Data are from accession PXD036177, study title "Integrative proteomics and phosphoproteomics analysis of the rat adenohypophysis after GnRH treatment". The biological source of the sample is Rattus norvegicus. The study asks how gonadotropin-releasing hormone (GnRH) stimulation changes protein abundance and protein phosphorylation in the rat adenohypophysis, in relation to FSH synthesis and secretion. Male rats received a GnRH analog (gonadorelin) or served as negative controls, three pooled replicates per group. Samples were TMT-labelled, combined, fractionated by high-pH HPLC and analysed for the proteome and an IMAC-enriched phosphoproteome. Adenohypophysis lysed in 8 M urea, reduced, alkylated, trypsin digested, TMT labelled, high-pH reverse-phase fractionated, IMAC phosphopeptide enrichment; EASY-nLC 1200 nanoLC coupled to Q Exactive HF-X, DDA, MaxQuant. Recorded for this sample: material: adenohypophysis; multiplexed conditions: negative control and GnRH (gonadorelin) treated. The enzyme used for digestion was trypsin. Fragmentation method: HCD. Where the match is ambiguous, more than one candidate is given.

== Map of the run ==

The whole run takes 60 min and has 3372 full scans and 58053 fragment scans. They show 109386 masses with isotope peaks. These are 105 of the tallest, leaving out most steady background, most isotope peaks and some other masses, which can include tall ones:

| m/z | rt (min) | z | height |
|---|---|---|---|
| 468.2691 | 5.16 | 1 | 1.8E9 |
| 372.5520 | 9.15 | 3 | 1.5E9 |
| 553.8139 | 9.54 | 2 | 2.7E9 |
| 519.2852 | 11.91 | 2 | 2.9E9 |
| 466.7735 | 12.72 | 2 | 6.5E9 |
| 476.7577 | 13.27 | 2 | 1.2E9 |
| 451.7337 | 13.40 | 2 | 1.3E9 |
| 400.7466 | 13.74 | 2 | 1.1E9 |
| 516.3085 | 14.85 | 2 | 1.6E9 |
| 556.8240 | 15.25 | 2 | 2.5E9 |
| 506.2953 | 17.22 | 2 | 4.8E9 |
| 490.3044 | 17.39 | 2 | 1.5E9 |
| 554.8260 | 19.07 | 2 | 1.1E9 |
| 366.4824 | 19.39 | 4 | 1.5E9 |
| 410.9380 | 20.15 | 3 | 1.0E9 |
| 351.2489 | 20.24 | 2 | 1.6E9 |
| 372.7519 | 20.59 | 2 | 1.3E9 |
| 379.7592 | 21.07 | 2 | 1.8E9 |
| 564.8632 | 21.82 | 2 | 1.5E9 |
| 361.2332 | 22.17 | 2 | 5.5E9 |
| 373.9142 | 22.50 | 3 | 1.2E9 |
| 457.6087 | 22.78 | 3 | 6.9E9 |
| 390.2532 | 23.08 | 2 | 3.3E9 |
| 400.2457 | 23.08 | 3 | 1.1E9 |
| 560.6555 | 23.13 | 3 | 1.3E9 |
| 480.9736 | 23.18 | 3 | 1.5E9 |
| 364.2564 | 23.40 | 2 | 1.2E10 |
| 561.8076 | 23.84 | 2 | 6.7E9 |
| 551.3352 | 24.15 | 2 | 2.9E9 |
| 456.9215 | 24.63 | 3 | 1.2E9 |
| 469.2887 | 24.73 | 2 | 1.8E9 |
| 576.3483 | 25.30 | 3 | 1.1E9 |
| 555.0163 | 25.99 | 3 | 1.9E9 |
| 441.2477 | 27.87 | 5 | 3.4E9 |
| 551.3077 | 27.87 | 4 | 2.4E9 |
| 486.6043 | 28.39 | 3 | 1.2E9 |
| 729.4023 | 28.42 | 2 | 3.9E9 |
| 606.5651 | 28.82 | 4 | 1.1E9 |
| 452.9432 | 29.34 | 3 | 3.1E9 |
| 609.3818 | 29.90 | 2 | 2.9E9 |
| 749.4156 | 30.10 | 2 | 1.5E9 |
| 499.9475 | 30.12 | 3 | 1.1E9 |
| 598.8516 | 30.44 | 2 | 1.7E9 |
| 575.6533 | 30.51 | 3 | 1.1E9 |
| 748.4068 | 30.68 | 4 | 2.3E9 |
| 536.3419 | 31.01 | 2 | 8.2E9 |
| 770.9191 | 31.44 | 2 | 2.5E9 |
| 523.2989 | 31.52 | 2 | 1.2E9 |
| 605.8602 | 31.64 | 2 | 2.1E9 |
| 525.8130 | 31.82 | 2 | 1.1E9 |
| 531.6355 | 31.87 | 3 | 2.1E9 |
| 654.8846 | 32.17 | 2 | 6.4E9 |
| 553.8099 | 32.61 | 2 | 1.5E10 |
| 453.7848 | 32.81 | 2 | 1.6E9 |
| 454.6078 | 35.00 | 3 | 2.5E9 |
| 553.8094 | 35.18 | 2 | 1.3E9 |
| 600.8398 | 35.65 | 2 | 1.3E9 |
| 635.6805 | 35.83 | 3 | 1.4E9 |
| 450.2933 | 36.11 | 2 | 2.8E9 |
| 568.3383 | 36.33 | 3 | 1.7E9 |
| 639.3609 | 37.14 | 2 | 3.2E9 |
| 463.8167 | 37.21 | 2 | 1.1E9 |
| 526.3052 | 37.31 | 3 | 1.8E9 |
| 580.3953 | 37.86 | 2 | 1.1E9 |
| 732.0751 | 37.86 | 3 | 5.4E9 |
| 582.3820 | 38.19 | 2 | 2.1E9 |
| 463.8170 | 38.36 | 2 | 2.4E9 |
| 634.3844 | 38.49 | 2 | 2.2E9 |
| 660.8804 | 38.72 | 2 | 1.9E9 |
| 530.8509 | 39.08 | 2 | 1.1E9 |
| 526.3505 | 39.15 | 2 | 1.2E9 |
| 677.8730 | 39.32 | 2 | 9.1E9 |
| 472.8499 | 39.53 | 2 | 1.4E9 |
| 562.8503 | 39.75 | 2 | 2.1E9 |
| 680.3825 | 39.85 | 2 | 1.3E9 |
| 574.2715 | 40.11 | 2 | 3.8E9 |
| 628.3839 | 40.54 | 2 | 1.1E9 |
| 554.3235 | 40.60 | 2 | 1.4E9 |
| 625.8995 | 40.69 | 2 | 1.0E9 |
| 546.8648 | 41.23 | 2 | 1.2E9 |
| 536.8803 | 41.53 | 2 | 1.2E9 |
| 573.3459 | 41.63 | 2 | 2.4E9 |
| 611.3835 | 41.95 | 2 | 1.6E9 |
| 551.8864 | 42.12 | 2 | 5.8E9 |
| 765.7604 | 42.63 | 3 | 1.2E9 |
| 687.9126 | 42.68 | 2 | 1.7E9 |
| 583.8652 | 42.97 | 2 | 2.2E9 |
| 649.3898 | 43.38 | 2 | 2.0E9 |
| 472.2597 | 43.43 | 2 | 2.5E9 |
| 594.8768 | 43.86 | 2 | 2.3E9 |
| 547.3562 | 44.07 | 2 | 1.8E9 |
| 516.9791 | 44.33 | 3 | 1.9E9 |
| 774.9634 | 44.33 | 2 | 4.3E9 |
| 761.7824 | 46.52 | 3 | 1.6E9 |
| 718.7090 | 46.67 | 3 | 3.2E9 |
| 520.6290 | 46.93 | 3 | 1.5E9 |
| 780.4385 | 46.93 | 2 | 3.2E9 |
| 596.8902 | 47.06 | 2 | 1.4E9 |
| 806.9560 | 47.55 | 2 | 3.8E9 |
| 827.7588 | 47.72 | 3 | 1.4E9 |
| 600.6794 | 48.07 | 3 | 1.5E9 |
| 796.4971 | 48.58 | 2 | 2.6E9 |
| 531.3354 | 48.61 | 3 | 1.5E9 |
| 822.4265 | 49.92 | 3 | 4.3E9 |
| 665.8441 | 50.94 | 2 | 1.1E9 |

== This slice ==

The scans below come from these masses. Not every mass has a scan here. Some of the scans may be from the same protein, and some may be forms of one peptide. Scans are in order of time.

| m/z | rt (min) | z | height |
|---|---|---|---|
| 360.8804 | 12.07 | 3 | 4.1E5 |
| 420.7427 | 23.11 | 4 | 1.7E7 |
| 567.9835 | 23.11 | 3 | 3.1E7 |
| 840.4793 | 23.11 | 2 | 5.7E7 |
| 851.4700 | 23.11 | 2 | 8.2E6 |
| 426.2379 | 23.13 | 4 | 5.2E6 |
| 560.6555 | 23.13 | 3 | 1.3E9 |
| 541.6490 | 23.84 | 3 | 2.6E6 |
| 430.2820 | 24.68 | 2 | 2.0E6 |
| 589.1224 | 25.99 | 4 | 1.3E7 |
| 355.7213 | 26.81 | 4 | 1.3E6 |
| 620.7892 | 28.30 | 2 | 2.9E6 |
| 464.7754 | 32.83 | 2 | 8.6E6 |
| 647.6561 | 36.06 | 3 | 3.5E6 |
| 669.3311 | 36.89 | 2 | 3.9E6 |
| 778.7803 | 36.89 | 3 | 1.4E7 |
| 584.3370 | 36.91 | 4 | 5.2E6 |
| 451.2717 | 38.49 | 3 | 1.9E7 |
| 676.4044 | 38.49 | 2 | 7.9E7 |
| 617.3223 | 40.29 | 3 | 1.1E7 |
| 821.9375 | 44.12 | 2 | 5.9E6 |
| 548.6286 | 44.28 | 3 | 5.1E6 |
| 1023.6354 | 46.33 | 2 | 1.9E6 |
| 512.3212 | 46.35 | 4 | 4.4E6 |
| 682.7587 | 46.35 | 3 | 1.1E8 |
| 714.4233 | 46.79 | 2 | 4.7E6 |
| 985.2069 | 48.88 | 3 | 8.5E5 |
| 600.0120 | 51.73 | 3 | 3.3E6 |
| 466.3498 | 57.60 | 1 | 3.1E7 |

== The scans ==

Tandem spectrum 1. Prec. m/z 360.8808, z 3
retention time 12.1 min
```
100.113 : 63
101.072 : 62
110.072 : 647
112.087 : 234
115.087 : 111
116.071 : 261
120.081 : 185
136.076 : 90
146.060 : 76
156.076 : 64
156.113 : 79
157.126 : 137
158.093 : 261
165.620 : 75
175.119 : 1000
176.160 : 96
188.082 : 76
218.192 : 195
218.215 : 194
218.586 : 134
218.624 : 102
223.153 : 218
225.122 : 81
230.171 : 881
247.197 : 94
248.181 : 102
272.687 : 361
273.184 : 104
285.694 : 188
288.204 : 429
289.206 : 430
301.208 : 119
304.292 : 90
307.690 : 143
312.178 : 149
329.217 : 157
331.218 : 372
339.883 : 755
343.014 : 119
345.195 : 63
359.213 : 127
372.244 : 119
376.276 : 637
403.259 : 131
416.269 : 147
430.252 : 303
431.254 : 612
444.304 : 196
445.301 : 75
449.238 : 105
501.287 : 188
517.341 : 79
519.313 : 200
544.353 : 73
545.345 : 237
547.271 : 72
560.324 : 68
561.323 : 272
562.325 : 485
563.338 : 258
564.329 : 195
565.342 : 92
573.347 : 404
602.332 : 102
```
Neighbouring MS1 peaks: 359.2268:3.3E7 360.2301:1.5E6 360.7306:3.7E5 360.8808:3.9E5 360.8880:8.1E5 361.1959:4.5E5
ID: [TMT6plex]-AAFIHHR
How sure: secure
Marked peaks: 175.119 is y1, 312.178 is y2, 449.238 is y3, 225.122 is y3²⁺, 562.325 is y4, 301.208 is b1, 372.244 is b2, 519.313 is b3, 158.093 is y1-NH3, 110.072 is imm H, 112.087 is imm R-NH3, 120.081 is imm F, 230.171 is intact tag

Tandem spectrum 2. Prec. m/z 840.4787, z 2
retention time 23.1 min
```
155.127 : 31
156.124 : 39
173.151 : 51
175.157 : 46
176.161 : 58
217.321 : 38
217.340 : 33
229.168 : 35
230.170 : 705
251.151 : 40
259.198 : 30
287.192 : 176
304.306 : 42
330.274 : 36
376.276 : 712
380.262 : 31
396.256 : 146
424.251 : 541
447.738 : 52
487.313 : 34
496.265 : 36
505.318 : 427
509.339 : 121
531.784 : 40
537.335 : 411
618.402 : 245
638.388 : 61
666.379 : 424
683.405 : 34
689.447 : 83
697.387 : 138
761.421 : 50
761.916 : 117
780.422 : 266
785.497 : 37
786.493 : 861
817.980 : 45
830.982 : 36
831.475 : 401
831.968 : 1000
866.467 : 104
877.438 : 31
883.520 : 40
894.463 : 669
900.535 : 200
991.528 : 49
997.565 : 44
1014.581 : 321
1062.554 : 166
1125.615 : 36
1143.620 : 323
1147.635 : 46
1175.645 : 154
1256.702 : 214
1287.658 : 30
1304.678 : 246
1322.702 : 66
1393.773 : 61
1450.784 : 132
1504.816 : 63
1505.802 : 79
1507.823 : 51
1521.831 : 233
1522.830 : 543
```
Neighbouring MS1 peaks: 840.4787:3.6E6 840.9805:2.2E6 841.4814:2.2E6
ID: [TMT6plex]-GHLENNPALEK[TMT6plex]
How sure: secure
Marked peaks: 376.276 is y1, 505.318 is y2, 618.402 is y3, 689.447 is y4, 786.493 is y5, 900.535 is y6, 1014.581 is y7, 1143.620 is y8, 1256.702 is y9, 1393.773 is y10, 697.387 is y10²⁺, 287.192 is b1, 424.251 is b2, 537.335 is b3, 666.379 is b4, 780.422 is b5, 894.463 is b6, 447.738 is b6²⁺, 496.265 is b7²⁺, 1062.554 is b8, 531.784 is b8²⁺, 1175.645 is b9, 1304.678 is b10, 487.313 is y2-H2O, 1125.615 is y8-H2O, 877.438 is b6-NH3, 1287.658 is b10-NH3, 259.198 is a1, 396.256 is a2, 509.339 is a3, 638.388 is a4, 866.467 is a6, 831.475 is precursor-H2O²⁺, 831.968 is precursor-NH3²⁺, 251.151 is internal HL, 230.170 is intact tag

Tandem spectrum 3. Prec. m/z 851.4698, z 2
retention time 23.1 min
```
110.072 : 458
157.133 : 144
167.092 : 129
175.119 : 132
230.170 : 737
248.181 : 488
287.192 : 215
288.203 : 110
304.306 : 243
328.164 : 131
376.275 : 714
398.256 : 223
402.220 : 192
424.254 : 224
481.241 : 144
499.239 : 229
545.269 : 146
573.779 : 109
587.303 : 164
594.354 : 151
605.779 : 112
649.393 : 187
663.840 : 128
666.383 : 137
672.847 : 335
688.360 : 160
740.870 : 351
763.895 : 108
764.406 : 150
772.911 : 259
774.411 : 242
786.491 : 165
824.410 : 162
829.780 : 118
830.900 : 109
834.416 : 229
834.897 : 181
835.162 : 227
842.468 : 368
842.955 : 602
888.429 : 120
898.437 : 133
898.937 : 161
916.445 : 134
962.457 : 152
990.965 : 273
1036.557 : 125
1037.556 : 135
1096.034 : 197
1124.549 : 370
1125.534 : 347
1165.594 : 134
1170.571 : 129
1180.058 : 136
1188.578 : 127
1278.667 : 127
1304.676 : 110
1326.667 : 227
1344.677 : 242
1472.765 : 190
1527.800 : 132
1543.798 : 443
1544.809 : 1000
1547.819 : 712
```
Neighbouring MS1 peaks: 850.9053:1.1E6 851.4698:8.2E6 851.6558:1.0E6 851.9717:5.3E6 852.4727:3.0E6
Compared with scan 2, the neutral mass is about 21.98 Da heavier. The peaks in common include that scan's b1, b2, y1 and y5. Moved by the same mass: that scan's b4 to 688.360, b6 to 916.445, b10 to 1326.667, y8 to 1165.594, y9 to 1278.667.
ID: [TMT6plex]-GHLENNPALEK[TMT6plex] + a sodium ion in place of a proton (+21.982 Da) (site open)
How sure: probable
Marked peaks: 376.275 is y1, 786.491 is y5, 1165.594 is y8, 1278.667 is y9, 287.192 is b1, 424.254 is b2, 688.360 is b4, 916.445 is b6, 1326.667 is b10, 663.840 is b10²⁺, 898.437 is b6-H2O, 842.468 is precursor-H2O²⁺, 842.955 is precursor-NH3²⁺, 110.072 is imm H, 230.170 is intact tag

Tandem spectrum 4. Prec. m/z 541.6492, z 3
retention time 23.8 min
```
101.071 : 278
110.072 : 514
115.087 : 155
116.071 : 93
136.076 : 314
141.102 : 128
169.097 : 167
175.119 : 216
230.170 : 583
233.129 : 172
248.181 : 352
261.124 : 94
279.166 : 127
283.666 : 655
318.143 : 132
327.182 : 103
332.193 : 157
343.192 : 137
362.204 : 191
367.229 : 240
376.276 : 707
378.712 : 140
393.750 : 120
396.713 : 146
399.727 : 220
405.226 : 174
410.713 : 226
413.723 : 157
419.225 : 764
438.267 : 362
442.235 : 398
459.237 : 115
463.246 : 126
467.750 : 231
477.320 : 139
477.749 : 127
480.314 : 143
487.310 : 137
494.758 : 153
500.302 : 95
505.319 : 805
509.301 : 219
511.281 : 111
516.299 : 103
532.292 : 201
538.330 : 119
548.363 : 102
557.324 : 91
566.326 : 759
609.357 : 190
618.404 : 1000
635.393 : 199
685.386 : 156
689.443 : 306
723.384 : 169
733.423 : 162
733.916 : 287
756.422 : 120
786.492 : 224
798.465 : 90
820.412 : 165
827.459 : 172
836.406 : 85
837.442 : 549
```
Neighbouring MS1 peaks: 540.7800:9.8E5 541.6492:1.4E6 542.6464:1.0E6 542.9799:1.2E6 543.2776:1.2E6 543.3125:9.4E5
Compared with scan 2, this peptide measures about 57.02 Da lighter. The peaks in common include that scan's y1, y2, y3, y4 and y5. Shifted by that mass, divided by the ion's charge: that scan's b2 to 367.229 (b1 here), b3 to 480.314 (b2 here), b4 to 609.357 (b3 here), b6 to 837.442 (b5 here), b6²⁺ to 419.225 (b5²⁺ here).
ID: [TMT6plex]-HLENNPALEK[TMT6plex]
How sure: secure
Marked peaks: 376.276 is y1, 505.319 is y2, 618.404 is y3, 689.443 is y4, 786.492 is y5, 393.750 is y5²⁺, 367.229 is b1, 480.314 is b2, 609.357 is b3, 362.204 is b4²⁺, 837.442 is b5, 419.225 is b5²⁺, 467.750 is b6²⁺, 487.310 is y2-H2O, 820.412 is b5-NH3, 410.713 is b5-NH3²⁺, 459.237 is b6-NH3²⁺, 494.758 is b7-NH3²⁺, 141.102 is internal PA-CO, 169.097 is internal PA, 110.072 is imm H, 230.170 is intact tag

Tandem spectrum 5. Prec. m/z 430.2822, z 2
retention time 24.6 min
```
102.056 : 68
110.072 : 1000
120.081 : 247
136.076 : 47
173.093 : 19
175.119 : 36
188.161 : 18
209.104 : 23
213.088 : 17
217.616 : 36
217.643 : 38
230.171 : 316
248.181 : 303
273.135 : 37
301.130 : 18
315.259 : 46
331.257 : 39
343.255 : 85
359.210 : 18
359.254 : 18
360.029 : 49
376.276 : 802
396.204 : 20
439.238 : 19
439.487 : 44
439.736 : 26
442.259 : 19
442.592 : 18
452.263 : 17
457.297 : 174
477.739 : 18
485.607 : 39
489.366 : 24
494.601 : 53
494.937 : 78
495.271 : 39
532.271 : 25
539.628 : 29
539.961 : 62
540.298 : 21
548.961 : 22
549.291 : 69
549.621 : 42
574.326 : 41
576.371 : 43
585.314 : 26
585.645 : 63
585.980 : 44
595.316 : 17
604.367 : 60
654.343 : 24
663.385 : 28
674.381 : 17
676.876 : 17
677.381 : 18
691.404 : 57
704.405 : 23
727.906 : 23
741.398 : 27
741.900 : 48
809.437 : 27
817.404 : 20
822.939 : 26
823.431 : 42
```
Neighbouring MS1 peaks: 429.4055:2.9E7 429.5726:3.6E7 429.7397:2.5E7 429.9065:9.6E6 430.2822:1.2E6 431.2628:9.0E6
ID: unknown

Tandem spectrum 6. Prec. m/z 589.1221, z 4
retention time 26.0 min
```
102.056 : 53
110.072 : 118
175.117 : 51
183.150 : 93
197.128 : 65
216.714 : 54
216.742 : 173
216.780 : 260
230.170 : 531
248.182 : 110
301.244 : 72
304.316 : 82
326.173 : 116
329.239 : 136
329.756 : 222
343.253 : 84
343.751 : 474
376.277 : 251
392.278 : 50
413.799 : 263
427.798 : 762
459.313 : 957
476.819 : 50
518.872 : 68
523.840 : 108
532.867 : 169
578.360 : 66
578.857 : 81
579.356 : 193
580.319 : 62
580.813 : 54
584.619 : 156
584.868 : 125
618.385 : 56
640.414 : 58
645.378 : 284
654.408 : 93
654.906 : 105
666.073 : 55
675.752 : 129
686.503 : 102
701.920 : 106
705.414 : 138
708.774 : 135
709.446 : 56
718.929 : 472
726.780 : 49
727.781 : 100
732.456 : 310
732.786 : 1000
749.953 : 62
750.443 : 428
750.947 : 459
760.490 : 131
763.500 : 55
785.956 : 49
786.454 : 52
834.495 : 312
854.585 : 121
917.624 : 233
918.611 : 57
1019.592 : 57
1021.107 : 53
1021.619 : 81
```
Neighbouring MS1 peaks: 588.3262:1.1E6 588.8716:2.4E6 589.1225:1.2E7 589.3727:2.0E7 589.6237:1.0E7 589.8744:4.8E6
ID: [TMT6plex]-VK[TMT6plex]PAPIDQEPSK[TMT6plex]K[TMT6plex]
How sure: secure
Marked peaks: 376.277 is y1, 917.624 is y4, 459.313 is y4²⁺, 523.840 is y5²⁺, 645.378 is y7²⁺, 701.920 is y8²⁺, 750.443 is y9²⁺, 785.956 is y10²⁺, 834.495 is y11²⁺, 675.752 is y12³⁺, 329.239 is b1, 686.503 is b2, 343.751 is b2²⁺, 392.278 is b3²⁺, 854.585 is b4, 427.798 is b4²⁺, 532.867 is b6²⁺, 654.408 is b8²⁺, 718.929 is b9²⁺, 578.857 is y6-H2O²⁺, 579.356 is y6-NH3²⁺, 301.244 is a1, 584.619 is precursor-H2O⁴⁺, 584.868 is precursor-NH3⁴⁺, 326.173 is internal PID, 102.056 is imm E, 230.170 is intact tag, 654.906 is b8²⁺ iso1, 750.947 is y9²⁺ iso1, 786.454 is y10²⁺ iso1

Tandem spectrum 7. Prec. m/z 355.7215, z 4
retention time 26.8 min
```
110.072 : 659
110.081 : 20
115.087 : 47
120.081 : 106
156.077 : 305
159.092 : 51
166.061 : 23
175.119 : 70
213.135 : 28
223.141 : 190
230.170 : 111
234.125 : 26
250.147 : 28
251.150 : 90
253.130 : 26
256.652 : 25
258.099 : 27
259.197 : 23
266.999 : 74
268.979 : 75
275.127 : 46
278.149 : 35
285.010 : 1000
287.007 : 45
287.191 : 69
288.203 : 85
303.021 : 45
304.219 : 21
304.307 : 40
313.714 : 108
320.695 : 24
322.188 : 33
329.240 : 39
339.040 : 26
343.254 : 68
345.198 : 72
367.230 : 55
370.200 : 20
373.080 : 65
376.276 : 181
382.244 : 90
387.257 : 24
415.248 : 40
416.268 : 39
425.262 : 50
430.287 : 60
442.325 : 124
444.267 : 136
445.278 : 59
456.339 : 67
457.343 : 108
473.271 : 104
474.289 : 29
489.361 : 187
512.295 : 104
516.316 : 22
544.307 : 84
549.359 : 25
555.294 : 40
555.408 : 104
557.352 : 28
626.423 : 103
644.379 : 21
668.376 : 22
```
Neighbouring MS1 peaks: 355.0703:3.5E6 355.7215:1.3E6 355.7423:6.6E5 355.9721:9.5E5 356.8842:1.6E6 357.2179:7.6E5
ID: [TMT6plex]-GWALHHLK[TMT6plex]
How sure: secure
Marked peaks: 376.276 is y1, 489.361 is y2, 626.423 is y3, 313.714 is y3²⁺, 382.244 is y4²⁺, 287.191 is b1, 473.271 is b2, 544.307 is b3, 259.197 is a1, 445.278 is a2, 516.316 is a3, 322.188 is internal ALH, 110.072 is imm H, 159.092 is imm W, 230.170 is intact tag

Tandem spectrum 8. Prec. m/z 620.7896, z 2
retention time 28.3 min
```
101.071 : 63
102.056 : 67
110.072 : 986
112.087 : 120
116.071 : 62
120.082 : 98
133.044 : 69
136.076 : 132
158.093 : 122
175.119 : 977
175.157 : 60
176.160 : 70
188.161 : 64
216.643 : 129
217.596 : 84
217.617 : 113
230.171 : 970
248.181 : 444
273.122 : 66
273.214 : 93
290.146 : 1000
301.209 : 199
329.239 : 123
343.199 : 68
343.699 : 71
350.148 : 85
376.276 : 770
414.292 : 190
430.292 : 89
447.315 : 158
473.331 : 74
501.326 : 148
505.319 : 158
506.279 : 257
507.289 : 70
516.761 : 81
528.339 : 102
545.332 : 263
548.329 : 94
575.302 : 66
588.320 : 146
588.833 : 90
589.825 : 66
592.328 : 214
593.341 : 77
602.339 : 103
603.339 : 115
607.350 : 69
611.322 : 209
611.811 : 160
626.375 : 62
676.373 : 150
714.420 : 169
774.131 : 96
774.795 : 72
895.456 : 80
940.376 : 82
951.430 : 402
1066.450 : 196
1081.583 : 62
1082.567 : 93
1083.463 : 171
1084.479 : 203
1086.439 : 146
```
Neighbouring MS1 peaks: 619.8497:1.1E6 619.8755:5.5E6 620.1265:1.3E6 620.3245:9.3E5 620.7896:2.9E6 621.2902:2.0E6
ID: [TMT6plex]-ALMMC[Carbamidomethyl]DDR
How sure: secure
Marked peaks: 175.119 is y1, 290.146 is y2, 940.376 is y7, 301.209 is b1, 414.292 is b2, 545.332 is b3, 676.373 is b4, 951.430 is b6, 1066.450 is b7, 158.093 is y1-NH3, 273.122 is y2-NH3, 273.214 is a1, 112.087 is imm R-NH3, 133.044 is imm C(cam), 230.171 is intact tag

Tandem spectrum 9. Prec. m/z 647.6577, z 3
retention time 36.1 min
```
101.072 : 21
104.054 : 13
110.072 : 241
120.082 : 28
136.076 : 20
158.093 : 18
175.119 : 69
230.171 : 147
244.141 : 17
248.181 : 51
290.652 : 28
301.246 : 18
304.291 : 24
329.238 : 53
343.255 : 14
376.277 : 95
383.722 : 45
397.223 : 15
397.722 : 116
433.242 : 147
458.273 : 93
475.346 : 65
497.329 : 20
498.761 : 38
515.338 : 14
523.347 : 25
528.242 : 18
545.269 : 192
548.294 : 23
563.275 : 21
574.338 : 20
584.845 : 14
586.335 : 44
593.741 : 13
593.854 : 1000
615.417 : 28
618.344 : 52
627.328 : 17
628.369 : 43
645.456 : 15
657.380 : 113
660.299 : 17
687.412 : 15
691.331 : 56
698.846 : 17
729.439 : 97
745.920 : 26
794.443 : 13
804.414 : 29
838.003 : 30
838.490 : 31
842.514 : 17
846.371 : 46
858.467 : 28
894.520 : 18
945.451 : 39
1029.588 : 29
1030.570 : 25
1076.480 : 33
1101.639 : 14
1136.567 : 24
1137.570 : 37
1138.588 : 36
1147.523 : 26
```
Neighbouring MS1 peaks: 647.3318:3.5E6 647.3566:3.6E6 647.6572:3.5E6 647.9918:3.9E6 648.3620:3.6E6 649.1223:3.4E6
ID: [TMT6plex]-LGGEAHAMVWDPSGER
How sure: secure
Marked peaks: 175.119 is y1, 545.269 is y5, 660.299 is y6, 846.371 is y7, 945.451 is y8, 1076.480 is y9, 1147.523 is y10, 343.255 is b1, 586.335 is b4, 657.380 is b5, 794.443 is b6, 397.722 is b6²⁺, 433.242 is b7²⁺, 498.761 is b8²⁺, 548.294 is b9²⁺, 698.846 is b11²⁺, 158.093 is y1-NH3, 528.242 is y5-NH3, 104.054 is imm M, 110.072 is imm H, 230.171 is intact tag
Probable second peptide in the scan: [TMT6plex]-EGM[Oxidation]QLISEK[TMT6plex]PETEAVVK[TMT6plex] (4+), giving 376.277 is y1, 475.346 is y2, 563.275 is b3, 691.331 is b4, 804.414 is b5, 1101.639 is y8

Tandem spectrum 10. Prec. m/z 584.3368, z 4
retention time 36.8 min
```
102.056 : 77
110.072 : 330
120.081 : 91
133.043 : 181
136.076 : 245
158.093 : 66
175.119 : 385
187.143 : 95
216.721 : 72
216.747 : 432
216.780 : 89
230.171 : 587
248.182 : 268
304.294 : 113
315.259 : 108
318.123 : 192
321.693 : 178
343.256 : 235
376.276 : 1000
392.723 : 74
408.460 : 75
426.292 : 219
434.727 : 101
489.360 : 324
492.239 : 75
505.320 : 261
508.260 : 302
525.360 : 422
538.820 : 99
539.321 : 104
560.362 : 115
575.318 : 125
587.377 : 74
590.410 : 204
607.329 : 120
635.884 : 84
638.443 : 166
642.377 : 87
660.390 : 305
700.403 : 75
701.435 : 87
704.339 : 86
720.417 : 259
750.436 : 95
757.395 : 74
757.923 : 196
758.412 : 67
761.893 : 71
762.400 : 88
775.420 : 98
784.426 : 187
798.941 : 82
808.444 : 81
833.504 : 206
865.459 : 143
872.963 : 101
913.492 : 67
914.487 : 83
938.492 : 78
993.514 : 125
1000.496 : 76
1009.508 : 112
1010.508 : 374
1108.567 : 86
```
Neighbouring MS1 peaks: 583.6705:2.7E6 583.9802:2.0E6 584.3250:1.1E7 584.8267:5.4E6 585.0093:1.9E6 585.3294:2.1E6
ID: [TMT6plex]-PVVIC[Carbamidomethyl]DK[TMT6plex]EDTETIK[TMT6plex]
How sure: secure
Marked peaks: 376.276 is y1, 489.360 is y2, 590.410 is y3, 426.292 is b2, 525.360 is b3, 638.443 is b4, 635.884 is b7²⁺, 700.403 is b8²⁺, 757.923 is b9²⁺, 808.444 is b10²⁺, 872.963 is b11²⁺, 701.435 is y4-H2O, 914.487 is b12-H2O²⁺, 102.056 is imm E, 133.043 is imm C(cam), 230.171 is intact tag

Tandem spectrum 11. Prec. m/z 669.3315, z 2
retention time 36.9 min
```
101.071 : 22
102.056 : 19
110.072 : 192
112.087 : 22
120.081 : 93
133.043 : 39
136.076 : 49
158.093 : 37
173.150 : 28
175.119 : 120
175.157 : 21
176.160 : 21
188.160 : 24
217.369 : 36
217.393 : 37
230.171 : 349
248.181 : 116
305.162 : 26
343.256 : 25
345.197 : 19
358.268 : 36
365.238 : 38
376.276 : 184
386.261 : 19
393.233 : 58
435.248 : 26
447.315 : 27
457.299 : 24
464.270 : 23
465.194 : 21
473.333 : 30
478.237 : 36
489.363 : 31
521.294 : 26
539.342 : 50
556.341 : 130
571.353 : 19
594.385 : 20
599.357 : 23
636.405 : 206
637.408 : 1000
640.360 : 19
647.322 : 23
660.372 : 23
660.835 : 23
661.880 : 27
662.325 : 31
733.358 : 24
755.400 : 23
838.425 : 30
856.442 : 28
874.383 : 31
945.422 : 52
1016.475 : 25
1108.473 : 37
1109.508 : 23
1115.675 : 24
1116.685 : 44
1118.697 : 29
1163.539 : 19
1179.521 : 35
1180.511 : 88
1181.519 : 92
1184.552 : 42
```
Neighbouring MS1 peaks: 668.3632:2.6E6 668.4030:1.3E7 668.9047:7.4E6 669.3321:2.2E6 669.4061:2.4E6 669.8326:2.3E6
ID: [TMT6plex]-YAGFSTC[Carbamidomethyl]FR
How sure: secure
Marked peaks: 175.119 is y1, 874.383 is y7, 945.422 is y8, 393.233 is b1, 464.270 is b2, 521.294 is b3, 755.400 is b5, 856.442 is b6, 1016.475 is b7, 1163.539 is b8, 158.093 is y1-NH3, 305.162 is y2-NH3, 465.194 is y3-NH3, 838.425 is b6-H2O, 365.238 is a1, 112.087 is imm R-NH3, 120.081 is imm F, 133.043 is imm C(cam), 136.076 is imm Y, 230.171 is intact tag

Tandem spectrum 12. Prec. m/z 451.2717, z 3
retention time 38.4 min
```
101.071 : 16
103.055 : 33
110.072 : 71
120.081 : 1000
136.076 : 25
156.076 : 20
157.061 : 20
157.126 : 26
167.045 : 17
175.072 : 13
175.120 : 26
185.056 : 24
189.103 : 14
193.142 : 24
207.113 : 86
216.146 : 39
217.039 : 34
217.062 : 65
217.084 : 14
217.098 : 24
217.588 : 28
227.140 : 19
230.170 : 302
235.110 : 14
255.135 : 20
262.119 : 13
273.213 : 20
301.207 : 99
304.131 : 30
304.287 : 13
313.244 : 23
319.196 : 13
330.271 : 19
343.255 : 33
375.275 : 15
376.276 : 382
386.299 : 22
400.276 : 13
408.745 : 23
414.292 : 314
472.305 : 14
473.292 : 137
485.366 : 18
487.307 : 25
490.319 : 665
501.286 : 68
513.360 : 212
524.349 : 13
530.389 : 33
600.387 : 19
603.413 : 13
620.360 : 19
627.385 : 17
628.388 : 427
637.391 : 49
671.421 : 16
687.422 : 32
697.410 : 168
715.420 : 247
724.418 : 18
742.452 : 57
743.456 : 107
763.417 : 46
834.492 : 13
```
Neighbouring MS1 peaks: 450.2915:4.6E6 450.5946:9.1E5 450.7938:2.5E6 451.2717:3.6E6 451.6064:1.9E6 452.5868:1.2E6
ID: [TMT6plex]-ALVDSFNK[TMT6plex]
How sure: secure
Marked peaks: 376.276 is y1, 490.319 is y2, 637.391 is y3, 319.196 is y3²⁺, 724.418 is y4, 301.207 is b1, 414.292 is b2, 513.360 is b3, 628.388 is b4, 715.420 is b5, 472.305 is y2-H2O, 473.292 is y2-NH3, 620.360 is y3-NH3, 697.410 is b5-H2O, 273.213 is a1, 386.299 is a2, 485.366 is a3, 687.422 is a5, 207.113 is internal SF-CO, 217.098 is internal SF-H2O, 235.110 is internal SF, 262.119 is internal FN, 120.081 is imm F, 230.170 is intact tag

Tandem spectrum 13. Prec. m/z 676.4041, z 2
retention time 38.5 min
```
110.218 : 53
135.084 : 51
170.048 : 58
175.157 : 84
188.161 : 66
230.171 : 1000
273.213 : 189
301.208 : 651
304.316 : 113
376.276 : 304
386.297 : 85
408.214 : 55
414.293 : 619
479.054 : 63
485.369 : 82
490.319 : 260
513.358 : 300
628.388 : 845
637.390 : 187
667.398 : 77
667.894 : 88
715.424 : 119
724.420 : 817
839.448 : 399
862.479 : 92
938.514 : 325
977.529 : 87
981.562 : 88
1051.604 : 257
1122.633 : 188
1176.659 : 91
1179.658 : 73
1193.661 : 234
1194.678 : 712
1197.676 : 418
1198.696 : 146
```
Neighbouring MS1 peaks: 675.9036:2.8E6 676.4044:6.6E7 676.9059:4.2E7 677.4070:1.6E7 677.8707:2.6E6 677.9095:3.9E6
Same neutral mass as scan 12, at another charge and at about the same time. Recurring here: scan 12's b2, b3, b4, b5, y1, y2, y3 and y4.
ID: [TMT6plex]-ALVDSFNK[TMT6plex]
How sure: secure
Marked peaks: 376.276 is y1, 490.319 is y2, 637.390 is y3, 724.420 is y4, 839.448 is y5, 938.514 is y6, 1051.604 is y7, 301.208 is b1, 414.293 is b2, 513.358 is b3, 628.388 is b4, 715.424 is b5, 862.479 is b6, 273.213 is a1, 386.297 is a2, 485.369 is a3, 667.398 is precursor-H2O²⁺, 667.894 is precursor-NH3²⁺, 230.171 is intact tag

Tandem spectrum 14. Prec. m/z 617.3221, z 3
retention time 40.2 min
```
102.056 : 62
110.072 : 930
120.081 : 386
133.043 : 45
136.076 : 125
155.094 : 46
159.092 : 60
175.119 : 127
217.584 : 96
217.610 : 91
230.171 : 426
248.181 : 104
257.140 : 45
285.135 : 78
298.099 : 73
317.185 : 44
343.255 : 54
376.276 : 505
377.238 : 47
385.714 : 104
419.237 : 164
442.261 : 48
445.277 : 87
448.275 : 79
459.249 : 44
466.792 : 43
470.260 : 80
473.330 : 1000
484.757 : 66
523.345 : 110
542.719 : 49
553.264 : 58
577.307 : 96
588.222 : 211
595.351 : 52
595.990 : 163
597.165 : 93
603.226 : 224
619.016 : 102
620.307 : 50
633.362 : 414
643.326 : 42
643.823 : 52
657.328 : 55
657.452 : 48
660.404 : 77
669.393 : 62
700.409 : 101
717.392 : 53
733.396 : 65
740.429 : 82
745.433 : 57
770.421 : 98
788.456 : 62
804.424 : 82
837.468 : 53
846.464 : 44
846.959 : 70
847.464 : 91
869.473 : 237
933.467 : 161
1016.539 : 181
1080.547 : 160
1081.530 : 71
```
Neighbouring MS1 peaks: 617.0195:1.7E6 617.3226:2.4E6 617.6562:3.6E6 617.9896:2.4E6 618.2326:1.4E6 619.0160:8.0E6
ID: [TMT6plex]-M[Oxidation]WGLAEFHC[Carbamidomethyl]PK[TMT6plex]
How sure: secure
Marked peaks: 376.276 is y1, 473.330 is y2, 633.362 is y3, 317.185 is y3²⁺, 770.421 is y4, 385.714 is y4²⁺, 459.249 is y5²⁺, 620.307 is b3, 733.396 is b4, 804.424 is b5, 933.467 is b6, 1080.547 is b7, 669.393 is b4-CH4SO, 740.429 is b5-CH4SO, 869.473 is b6-CH4SO, 1016.539 is b7-CH4SO, 595.990 is precursor-CH4SO³⁺, 257.140 is internal FH-CO, 285.135 is internal FH, 298.099 is internal HC[Carbamidomethyl], 102.056 is imm E, 110.072 is imm H, 120.081 is imm F, 133.043 is imm C(cam), 159.092 is imm W, 230.171 is intact tag

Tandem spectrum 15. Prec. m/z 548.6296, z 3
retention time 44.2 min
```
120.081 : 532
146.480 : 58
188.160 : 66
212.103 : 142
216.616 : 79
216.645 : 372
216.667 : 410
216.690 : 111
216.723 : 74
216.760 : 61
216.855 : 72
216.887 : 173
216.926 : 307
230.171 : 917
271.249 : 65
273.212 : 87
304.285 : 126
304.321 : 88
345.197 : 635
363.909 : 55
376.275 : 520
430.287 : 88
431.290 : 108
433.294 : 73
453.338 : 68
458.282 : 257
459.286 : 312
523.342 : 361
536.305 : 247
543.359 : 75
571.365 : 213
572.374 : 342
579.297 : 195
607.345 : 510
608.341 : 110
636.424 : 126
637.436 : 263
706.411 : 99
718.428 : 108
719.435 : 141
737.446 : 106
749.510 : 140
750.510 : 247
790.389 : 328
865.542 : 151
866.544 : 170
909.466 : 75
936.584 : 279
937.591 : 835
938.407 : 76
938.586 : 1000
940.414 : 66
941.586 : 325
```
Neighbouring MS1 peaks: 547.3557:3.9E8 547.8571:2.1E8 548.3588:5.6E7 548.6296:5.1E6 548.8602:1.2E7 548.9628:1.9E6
ID: [TMT6plex]-DSFPNFVAC[Carbamidomethyl]K[TMT6plex] as its M+1 isotope
How sure: secure
Marked peaks: 376.275 is y1, 536.305 is y2, 607.345 is y3, 706.411 is y4, 345.197 is b1, 579.297 is b3, 790.389 is b5, 120.081 is imm F, 230.171 is intact tag

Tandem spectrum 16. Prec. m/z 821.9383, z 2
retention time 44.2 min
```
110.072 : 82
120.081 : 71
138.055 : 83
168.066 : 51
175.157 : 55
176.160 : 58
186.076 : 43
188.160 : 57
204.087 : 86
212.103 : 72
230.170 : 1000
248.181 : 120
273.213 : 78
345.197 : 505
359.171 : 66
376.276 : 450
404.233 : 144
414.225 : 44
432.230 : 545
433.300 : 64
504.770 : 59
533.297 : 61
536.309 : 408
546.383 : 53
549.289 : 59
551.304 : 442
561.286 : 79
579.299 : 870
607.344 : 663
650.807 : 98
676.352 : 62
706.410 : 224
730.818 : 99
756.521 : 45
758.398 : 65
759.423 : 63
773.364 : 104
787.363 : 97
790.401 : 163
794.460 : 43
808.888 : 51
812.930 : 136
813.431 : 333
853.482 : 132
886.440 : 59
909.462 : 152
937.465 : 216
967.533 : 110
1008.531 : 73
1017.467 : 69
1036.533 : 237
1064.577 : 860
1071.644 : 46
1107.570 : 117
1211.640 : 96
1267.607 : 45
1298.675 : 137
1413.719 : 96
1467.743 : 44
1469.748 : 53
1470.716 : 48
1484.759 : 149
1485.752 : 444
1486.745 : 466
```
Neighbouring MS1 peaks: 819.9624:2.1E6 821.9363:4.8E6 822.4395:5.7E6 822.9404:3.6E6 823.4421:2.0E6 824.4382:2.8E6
ID: [TMT6plex]-DSFPNFVAC[Carbamidomethyl]K[TMT6plex]
How sure: secure
Marked peaks: 376.276 is y1, 536.309 is y2, 607.344 is y3, 706.410 is y4, 853.482 is y5, 967.533 is y6, 1064.577 is y7, 1211.640 is y8, 1298.675 is y9, 345.197 is b1, 432.230 is b2, 579.299 is b3, 676.352 is b4, 790.401 is b5, 937.465 is b6, 1036.533 is b7, 1107.570 is b8, 1267.607 is b9, 561.286 is b3-H2O, 773.364 is b5-NH3, 404.233 is a2, 551.304 is a3, 1008.531 is a7, 812.930 is precursor-H2O²⁺, 813.431 is precursor-NH3²⁺, 212.103 is internal PN, 359.171 is internal FPN, 120.081 is imm F, 230.170 is intact tag

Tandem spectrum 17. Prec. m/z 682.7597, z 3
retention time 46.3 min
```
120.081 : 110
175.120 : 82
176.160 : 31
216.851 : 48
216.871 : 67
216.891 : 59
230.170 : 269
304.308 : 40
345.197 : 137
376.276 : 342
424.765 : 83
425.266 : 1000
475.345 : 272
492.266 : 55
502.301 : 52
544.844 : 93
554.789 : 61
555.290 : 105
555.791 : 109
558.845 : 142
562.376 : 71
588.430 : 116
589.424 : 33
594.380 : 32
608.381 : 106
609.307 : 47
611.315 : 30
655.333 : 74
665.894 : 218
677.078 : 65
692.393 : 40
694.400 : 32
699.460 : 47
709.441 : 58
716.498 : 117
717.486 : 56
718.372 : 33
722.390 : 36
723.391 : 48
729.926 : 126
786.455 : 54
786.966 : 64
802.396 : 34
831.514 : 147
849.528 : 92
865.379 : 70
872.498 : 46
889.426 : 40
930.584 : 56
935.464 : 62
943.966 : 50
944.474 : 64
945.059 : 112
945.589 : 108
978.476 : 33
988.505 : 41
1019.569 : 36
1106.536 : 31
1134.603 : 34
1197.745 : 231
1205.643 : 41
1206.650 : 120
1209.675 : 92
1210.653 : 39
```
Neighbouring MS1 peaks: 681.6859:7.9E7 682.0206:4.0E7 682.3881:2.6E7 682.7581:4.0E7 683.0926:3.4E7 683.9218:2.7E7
ID: [TMT6plex]-FK[TMT6plex]DPGLVDQLVK[TMT6plex]
How sure: secure
Marked peaks: 376.276 is y1, 475.345 is y2, 588.430 is y3, 716.498 is y4, 831.514 is y5, 930.584 is y6, 1197.745 is y9, 849.528 is b3, 425.266 is b3²⁺, 502.301 is b5²⁺, 558.845 is b6²⁺, 608.381 is b7²⁺, 665.894 is b8²⁺, 729.926 is b9²⁺, 699.460 is y4-NH3, 677.078 is precursor-NH3³⁺, 120.081 is imm F, 230.170 is intact tag
Probable second peptide in the scan: [TMT6plex]-DFYFSVK[TMT6plex] (2+), giving 492.266 is b2, 562.376 is y3, 655.333 is b3, 802.396 is b4, 889.426 is b5, 988.505 is b6

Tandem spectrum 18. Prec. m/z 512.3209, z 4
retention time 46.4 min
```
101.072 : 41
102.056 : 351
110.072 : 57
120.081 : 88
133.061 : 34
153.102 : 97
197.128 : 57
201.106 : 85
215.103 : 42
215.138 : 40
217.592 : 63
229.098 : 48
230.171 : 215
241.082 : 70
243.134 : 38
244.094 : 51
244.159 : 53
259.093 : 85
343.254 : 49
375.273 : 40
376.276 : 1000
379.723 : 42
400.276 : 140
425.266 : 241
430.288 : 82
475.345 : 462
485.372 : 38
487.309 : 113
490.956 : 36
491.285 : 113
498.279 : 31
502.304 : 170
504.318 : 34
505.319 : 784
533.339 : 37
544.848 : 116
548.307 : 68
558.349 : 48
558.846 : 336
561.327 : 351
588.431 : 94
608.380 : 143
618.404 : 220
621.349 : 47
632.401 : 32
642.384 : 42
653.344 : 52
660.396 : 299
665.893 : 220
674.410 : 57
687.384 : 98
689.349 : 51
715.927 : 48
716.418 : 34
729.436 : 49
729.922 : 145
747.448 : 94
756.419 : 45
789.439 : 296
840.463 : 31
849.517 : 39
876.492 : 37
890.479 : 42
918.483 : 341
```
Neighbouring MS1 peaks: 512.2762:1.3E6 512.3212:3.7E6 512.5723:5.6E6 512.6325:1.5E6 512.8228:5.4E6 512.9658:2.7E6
Same neutral mass as scan 17, at another charge and at about the same time. The peaks in common include that scan's b5²⁺, b6²⁺, b7²⁺, b8²⁺, b9²⁺, y1, y2 and y3.
ID: [TMT6plex]-FK[TMT6plex]DPGLVDQLVK[TMT6plex]
How sure: secure
Marked peaks: 376.276 is y1, 475.345 is y2, 588.431 is y3, 849.517 is b3, 425.266 is b3²⁺, 502.304 is b5²⁺, 558.846 is b6²⁺, 608.380 is b7²⁺, 665.893 is b8²⁺, 729.922 is b9²⁺, 101.072 is imm Q, 120.081 is imm F, 230.171 is intact tag

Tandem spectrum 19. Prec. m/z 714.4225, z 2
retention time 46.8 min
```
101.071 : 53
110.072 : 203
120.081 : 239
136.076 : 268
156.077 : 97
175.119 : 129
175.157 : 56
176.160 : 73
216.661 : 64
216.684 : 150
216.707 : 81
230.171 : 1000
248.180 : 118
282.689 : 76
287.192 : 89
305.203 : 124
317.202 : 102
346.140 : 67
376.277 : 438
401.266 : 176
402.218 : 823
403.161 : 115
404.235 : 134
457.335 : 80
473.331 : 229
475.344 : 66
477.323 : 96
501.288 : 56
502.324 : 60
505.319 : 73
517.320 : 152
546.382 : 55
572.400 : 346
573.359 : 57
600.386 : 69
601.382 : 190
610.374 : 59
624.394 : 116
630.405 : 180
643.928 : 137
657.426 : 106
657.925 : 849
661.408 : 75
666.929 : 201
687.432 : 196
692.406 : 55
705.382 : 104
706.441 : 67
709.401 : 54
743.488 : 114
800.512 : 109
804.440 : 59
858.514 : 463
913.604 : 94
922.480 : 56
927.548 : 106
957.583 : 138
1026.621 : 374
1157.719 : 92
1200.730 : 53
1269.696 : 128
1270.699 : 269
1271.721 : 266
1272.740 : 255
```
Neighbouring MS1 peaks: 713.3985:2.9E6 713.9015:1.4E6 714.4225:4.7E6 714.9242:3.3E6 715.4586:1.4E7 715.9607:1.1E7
ID: [TMT6plex]-GN[Deamidated]VGFVFTK[TMT6plex]
How sure: secure
Marked peaks: 376.277 is y1, 477.323 is y2, 624.394 is y3, 927.548 is y6, 1026.621 is y7, 287.192 is b1, 402.218 is b2, 501.288 is b3, 705.382 is b5, 804.440 is b6, 706.441 is y4-NH3, 120.081 is imm F, 230.171 is intact tag

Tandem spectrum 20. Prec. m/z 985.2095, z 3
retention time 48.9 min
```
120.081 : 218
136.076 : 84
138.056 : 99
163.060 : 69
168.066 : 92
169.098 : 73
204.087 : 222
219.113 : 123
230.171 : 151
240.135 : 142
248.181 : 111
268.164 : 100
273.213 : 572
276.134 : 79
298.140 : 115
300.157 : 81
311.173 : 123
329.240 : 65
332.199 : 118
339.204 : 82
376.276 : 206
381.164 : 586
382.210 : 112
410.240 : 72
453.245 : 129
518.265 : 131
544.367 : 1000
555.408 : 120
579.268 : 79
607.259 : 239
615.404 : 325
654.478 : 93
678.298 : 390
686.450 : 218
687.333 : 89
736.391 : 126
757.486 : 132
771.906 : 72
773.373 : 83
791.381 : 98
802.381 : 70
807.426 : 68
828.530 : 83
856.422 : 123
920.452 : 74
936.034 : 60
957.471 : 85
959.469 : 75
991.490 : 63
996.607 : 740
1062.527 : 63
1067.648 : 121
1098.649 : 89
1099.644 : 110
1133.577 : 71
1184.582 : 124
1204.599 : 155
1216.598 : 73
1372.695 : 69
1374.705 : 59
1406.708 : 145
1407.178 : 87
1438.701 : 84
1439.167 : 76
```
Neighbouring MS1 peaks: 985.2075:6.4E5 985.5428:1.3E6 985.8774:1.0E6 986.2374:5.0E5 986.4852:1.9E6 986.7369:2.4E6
ID: AFLADPSAFAAAAPVAAATTAAPAAAAAPAK[TMT6plex]
How sure: secure
Marked peaks: 376.276 is y1, 544.367 is y3, 615.404 is y4, 686.450 is y5, 757.486 is y6, 828.530 is y7, 996.607 is y9, 1067.648 is y10, 219.113 is b2, 332.199 is b3, 518.265 is b5, 773.373 is b8, 920.452 is b9, 991.490 is b10, 1062.527 is b11, 1133.577 is b12, 1204.599 is b13, 169.098 is internal AP, 240.135 is internal AAP, 268.164 is internal APV, 300.157 is internal LAD, 311.173 is internal AAAP, 339.204 is internal AAPV, 382.210 is internal PAAAA, 410.240 is internal PVAAA, 453.245 is internal PAAAAA, 120.081 is imm F, 230.171 is intact tag

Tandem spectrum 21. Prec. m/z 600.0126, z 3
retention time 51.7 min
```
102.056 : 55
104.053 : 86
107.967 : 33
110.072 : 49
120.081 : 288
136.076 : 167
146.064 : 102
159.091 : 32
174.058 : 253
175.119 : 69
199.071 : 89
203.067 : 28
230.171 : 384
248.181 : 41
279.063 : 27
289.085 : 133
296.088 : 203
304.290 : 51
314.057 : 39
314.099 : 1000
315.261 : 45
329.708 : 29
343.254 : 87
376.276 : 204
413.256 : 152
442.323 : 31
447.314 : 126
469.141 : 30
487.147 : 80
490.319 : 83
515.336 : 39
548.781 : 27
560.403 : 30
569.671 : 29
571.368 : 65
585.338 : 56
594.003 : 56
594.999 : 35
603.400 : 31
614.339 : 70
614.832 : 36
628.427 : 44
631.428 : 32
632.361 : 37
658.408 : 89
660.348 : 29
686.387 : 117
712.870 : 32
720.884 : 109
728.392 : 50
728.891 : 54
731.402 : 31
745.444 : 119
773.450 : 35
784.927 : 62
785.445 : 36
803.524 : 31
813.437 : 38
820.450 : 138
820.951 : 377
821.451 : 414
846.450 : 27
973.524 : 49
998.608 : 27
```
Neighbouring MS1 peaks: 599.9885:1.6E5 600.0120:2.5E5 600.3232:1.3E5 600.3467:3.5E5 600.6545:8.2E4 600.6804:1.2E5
ID: [TMT6plex]-LVEC[Carbamidomethyl]LETVLNK[TMT6plex] and a sodium ion in place of a proton (+21.982 Da), position not fixed by the fragments
How sure: uncertain
Marked peaks: 376.276 is y1, 490.319 is y2, 603.400 is y3, 803.524 is y5, 614.339 is y8²⁺, 728.392 is y10²⁺, 343.254 is b1, 442.323 is b2, 571.368 is b3, 731.402 is b4, 315.261 is a1, 594.003 is precursor-H2O³⁺, 102.056 is imm E, 230.171 is intact tag, 728.891 is y10²⁺ iso1

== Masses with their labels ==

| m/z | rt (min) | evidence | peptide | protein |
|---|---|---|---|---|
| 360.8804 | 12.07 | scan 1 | [TMT6plex]-AAFIHHR | Aaas |
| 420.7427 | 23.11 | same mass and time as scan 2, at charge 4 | [TMT6plex]-GHLENNPALEK[TMT6plex] | Rplp0 |
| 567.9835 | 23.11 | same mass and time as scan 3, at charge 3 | [TMT6plex]-GHLENNPALEK[TMT6plex] + a sodium ion in place of a proton (+21.982 Da) (site open) | Rplp0 |
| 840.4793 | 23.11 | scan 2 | [TMT6plex]-GHLENNPALEK[TMT6plex] | Rplp0 |
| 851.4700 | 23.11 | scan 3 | [TMT6plex]-GHLENNPALEK[TMT6plex] with a sodium ion in place of a proton (+21.982 Da) (unlocalised) | Rplp0 |
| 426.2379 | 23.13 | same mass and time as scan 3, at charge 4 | [TMT6plex]-GHLENNPALEK[TMT6plex] with a sodium ion in place of a proton (+21.982 Da); the site is not settled | Rplp0 |
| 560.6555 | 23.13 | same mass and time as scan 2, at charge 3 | [TMT6plex]-GHLENNPALEK[TMT6plex] | Rplp0 |
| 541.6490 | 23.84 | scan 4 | [TMT6plex]-HLENNPALEK[TMT6plex] | Rplp0 |
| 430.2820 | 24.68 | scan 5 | unknown | - |
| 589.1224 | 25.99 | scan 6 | [TMT6plex]-VK[TMT6plex]PAPIDQEPSK[TMT6plex]K[TMT6plex] | Sars1 |
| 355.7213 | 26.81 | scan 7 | [TMT6plex]-GWALHHLK[TMT6plex] | Creld1 |
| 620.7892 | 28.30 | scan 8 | [TMT6plex]-ALMMC[Carbamidomethyl]DDR | Gfpt1 |
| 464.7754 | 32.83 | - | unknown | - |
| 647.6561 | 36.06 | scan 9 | [TMT6plex]-LGGEAHAMVWDPSGER | Aaas |
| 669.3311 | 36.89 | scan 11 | [TMT6plex]-YAGFSTC[Carbamidomethyl]FR | Sars1 |
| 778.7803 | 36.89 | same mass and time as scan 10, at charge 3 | [TMT6plex]-PVVIC[Carbamidomethyl]DK[TMT6plex]EDTETIK[TMT6plex] | Gfpt1 |
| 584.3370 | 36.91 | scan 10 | [TMT6plex]-PVVIC[Carbamidomethyl]DK[TMT6plex]EDTETIK[TMT6plex] | Gfpt1 |
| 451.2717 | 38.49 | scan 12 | [TMT6plex]-ALVDSFNK[TMT6plex] | Creld1 |
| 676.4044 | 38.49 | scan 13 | [TMT6plex]-ALVDSFNK[TMT6plex] | Creld1 |
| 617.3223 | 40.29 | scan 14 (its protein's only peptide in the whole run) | [TMT6plex]-M[Oxidation]WGLAEFHC[Carbamidomethyl]PK[TMT6plex] | Shfl (rests on one peptide) |
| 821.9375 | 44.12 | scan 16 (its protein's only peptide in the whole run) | [TMT6plex]-DSFPNFVAC[Carbamidomethyl]K[TMT6plex] | Ndufb7 (rests on one peptide) |
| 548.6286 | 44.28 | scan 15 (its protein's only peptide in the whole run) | [TMT6plex]-DSFPNFVAC[Carbamidomethyl]K[TMT6plex] as its M+1 isotope | Ndufb7 (rests on one peptide) |
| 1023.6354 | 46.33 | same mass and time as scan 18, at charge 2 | [TMT6plex]-FK[TMT6plex]DPGLVDQLVK[TMT6plex] | Sars1 |
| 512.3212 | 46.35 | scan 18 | [TMT6plex]-FK[TMT6plex]DPGLVDQLVK[TMT6plex] | Sars1 |
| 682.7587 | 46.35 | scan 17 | [TMT6plex]-FK[TMT6plex]DPGLVDQLVK[TMT6plex] | Sars1 |
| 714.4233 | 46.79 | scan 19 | [TMT6plex]-GN[Deamidated]VGFVFTK[TMT6plex] | Rplp0 |
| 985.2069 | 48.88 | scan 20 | AFLADPSAFAAAAPVAAATTAAPAAAAAPAK[TMT6plex] | Rplp0 |
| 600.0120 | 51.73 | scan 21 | [TMT6plex]-LVEC[Carbamidomethyl]LETVLNK[TMT6plex] and a sodium ion in place of a proton (+21.982 Da), position not fixed by the fragments (only a guess) | Ap2a1, if the peptide is right |
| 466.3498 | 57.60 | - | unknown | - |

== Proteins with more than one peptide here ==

- Scans 1 and 9: 2 peptides of Aladin WD repeat nucleoporin (Aaas, A0ABK0LBY3). These scans cover residues 67-73 and 413-428 of its 564 residues.
- Scans 2, 3, 4, 19 and 20: 4 peptides of Large ribosomal subunit protein uL10 (Rplp0, P19945). These scans cover residues 67-77, 84-92 and 267-297 of its 317 residues.
- Scans 6, 11, 17 and 18: 3 peptides of Serine--tRNA ligase, cytoplasmic (Sars1, Q6P799). These scans cover residues 27-38, 294-302 and 471-483 of its 512 residues.
- Scans 7, 12 and 13: 2 peptides of Protein disulfide isomerase Creld1 (Creld1, Q4V7F2). These scans cover residues 51-58 and 235-242 of its 420 residues.
- Scans 8 and 10: 2 peptides of Glutamine--fructose-6-phosphate aminotransferase [isomerizing] 1 (Gfpt1, P82808). These scans cover residues 489-496 and 616-629 of its 681 residues.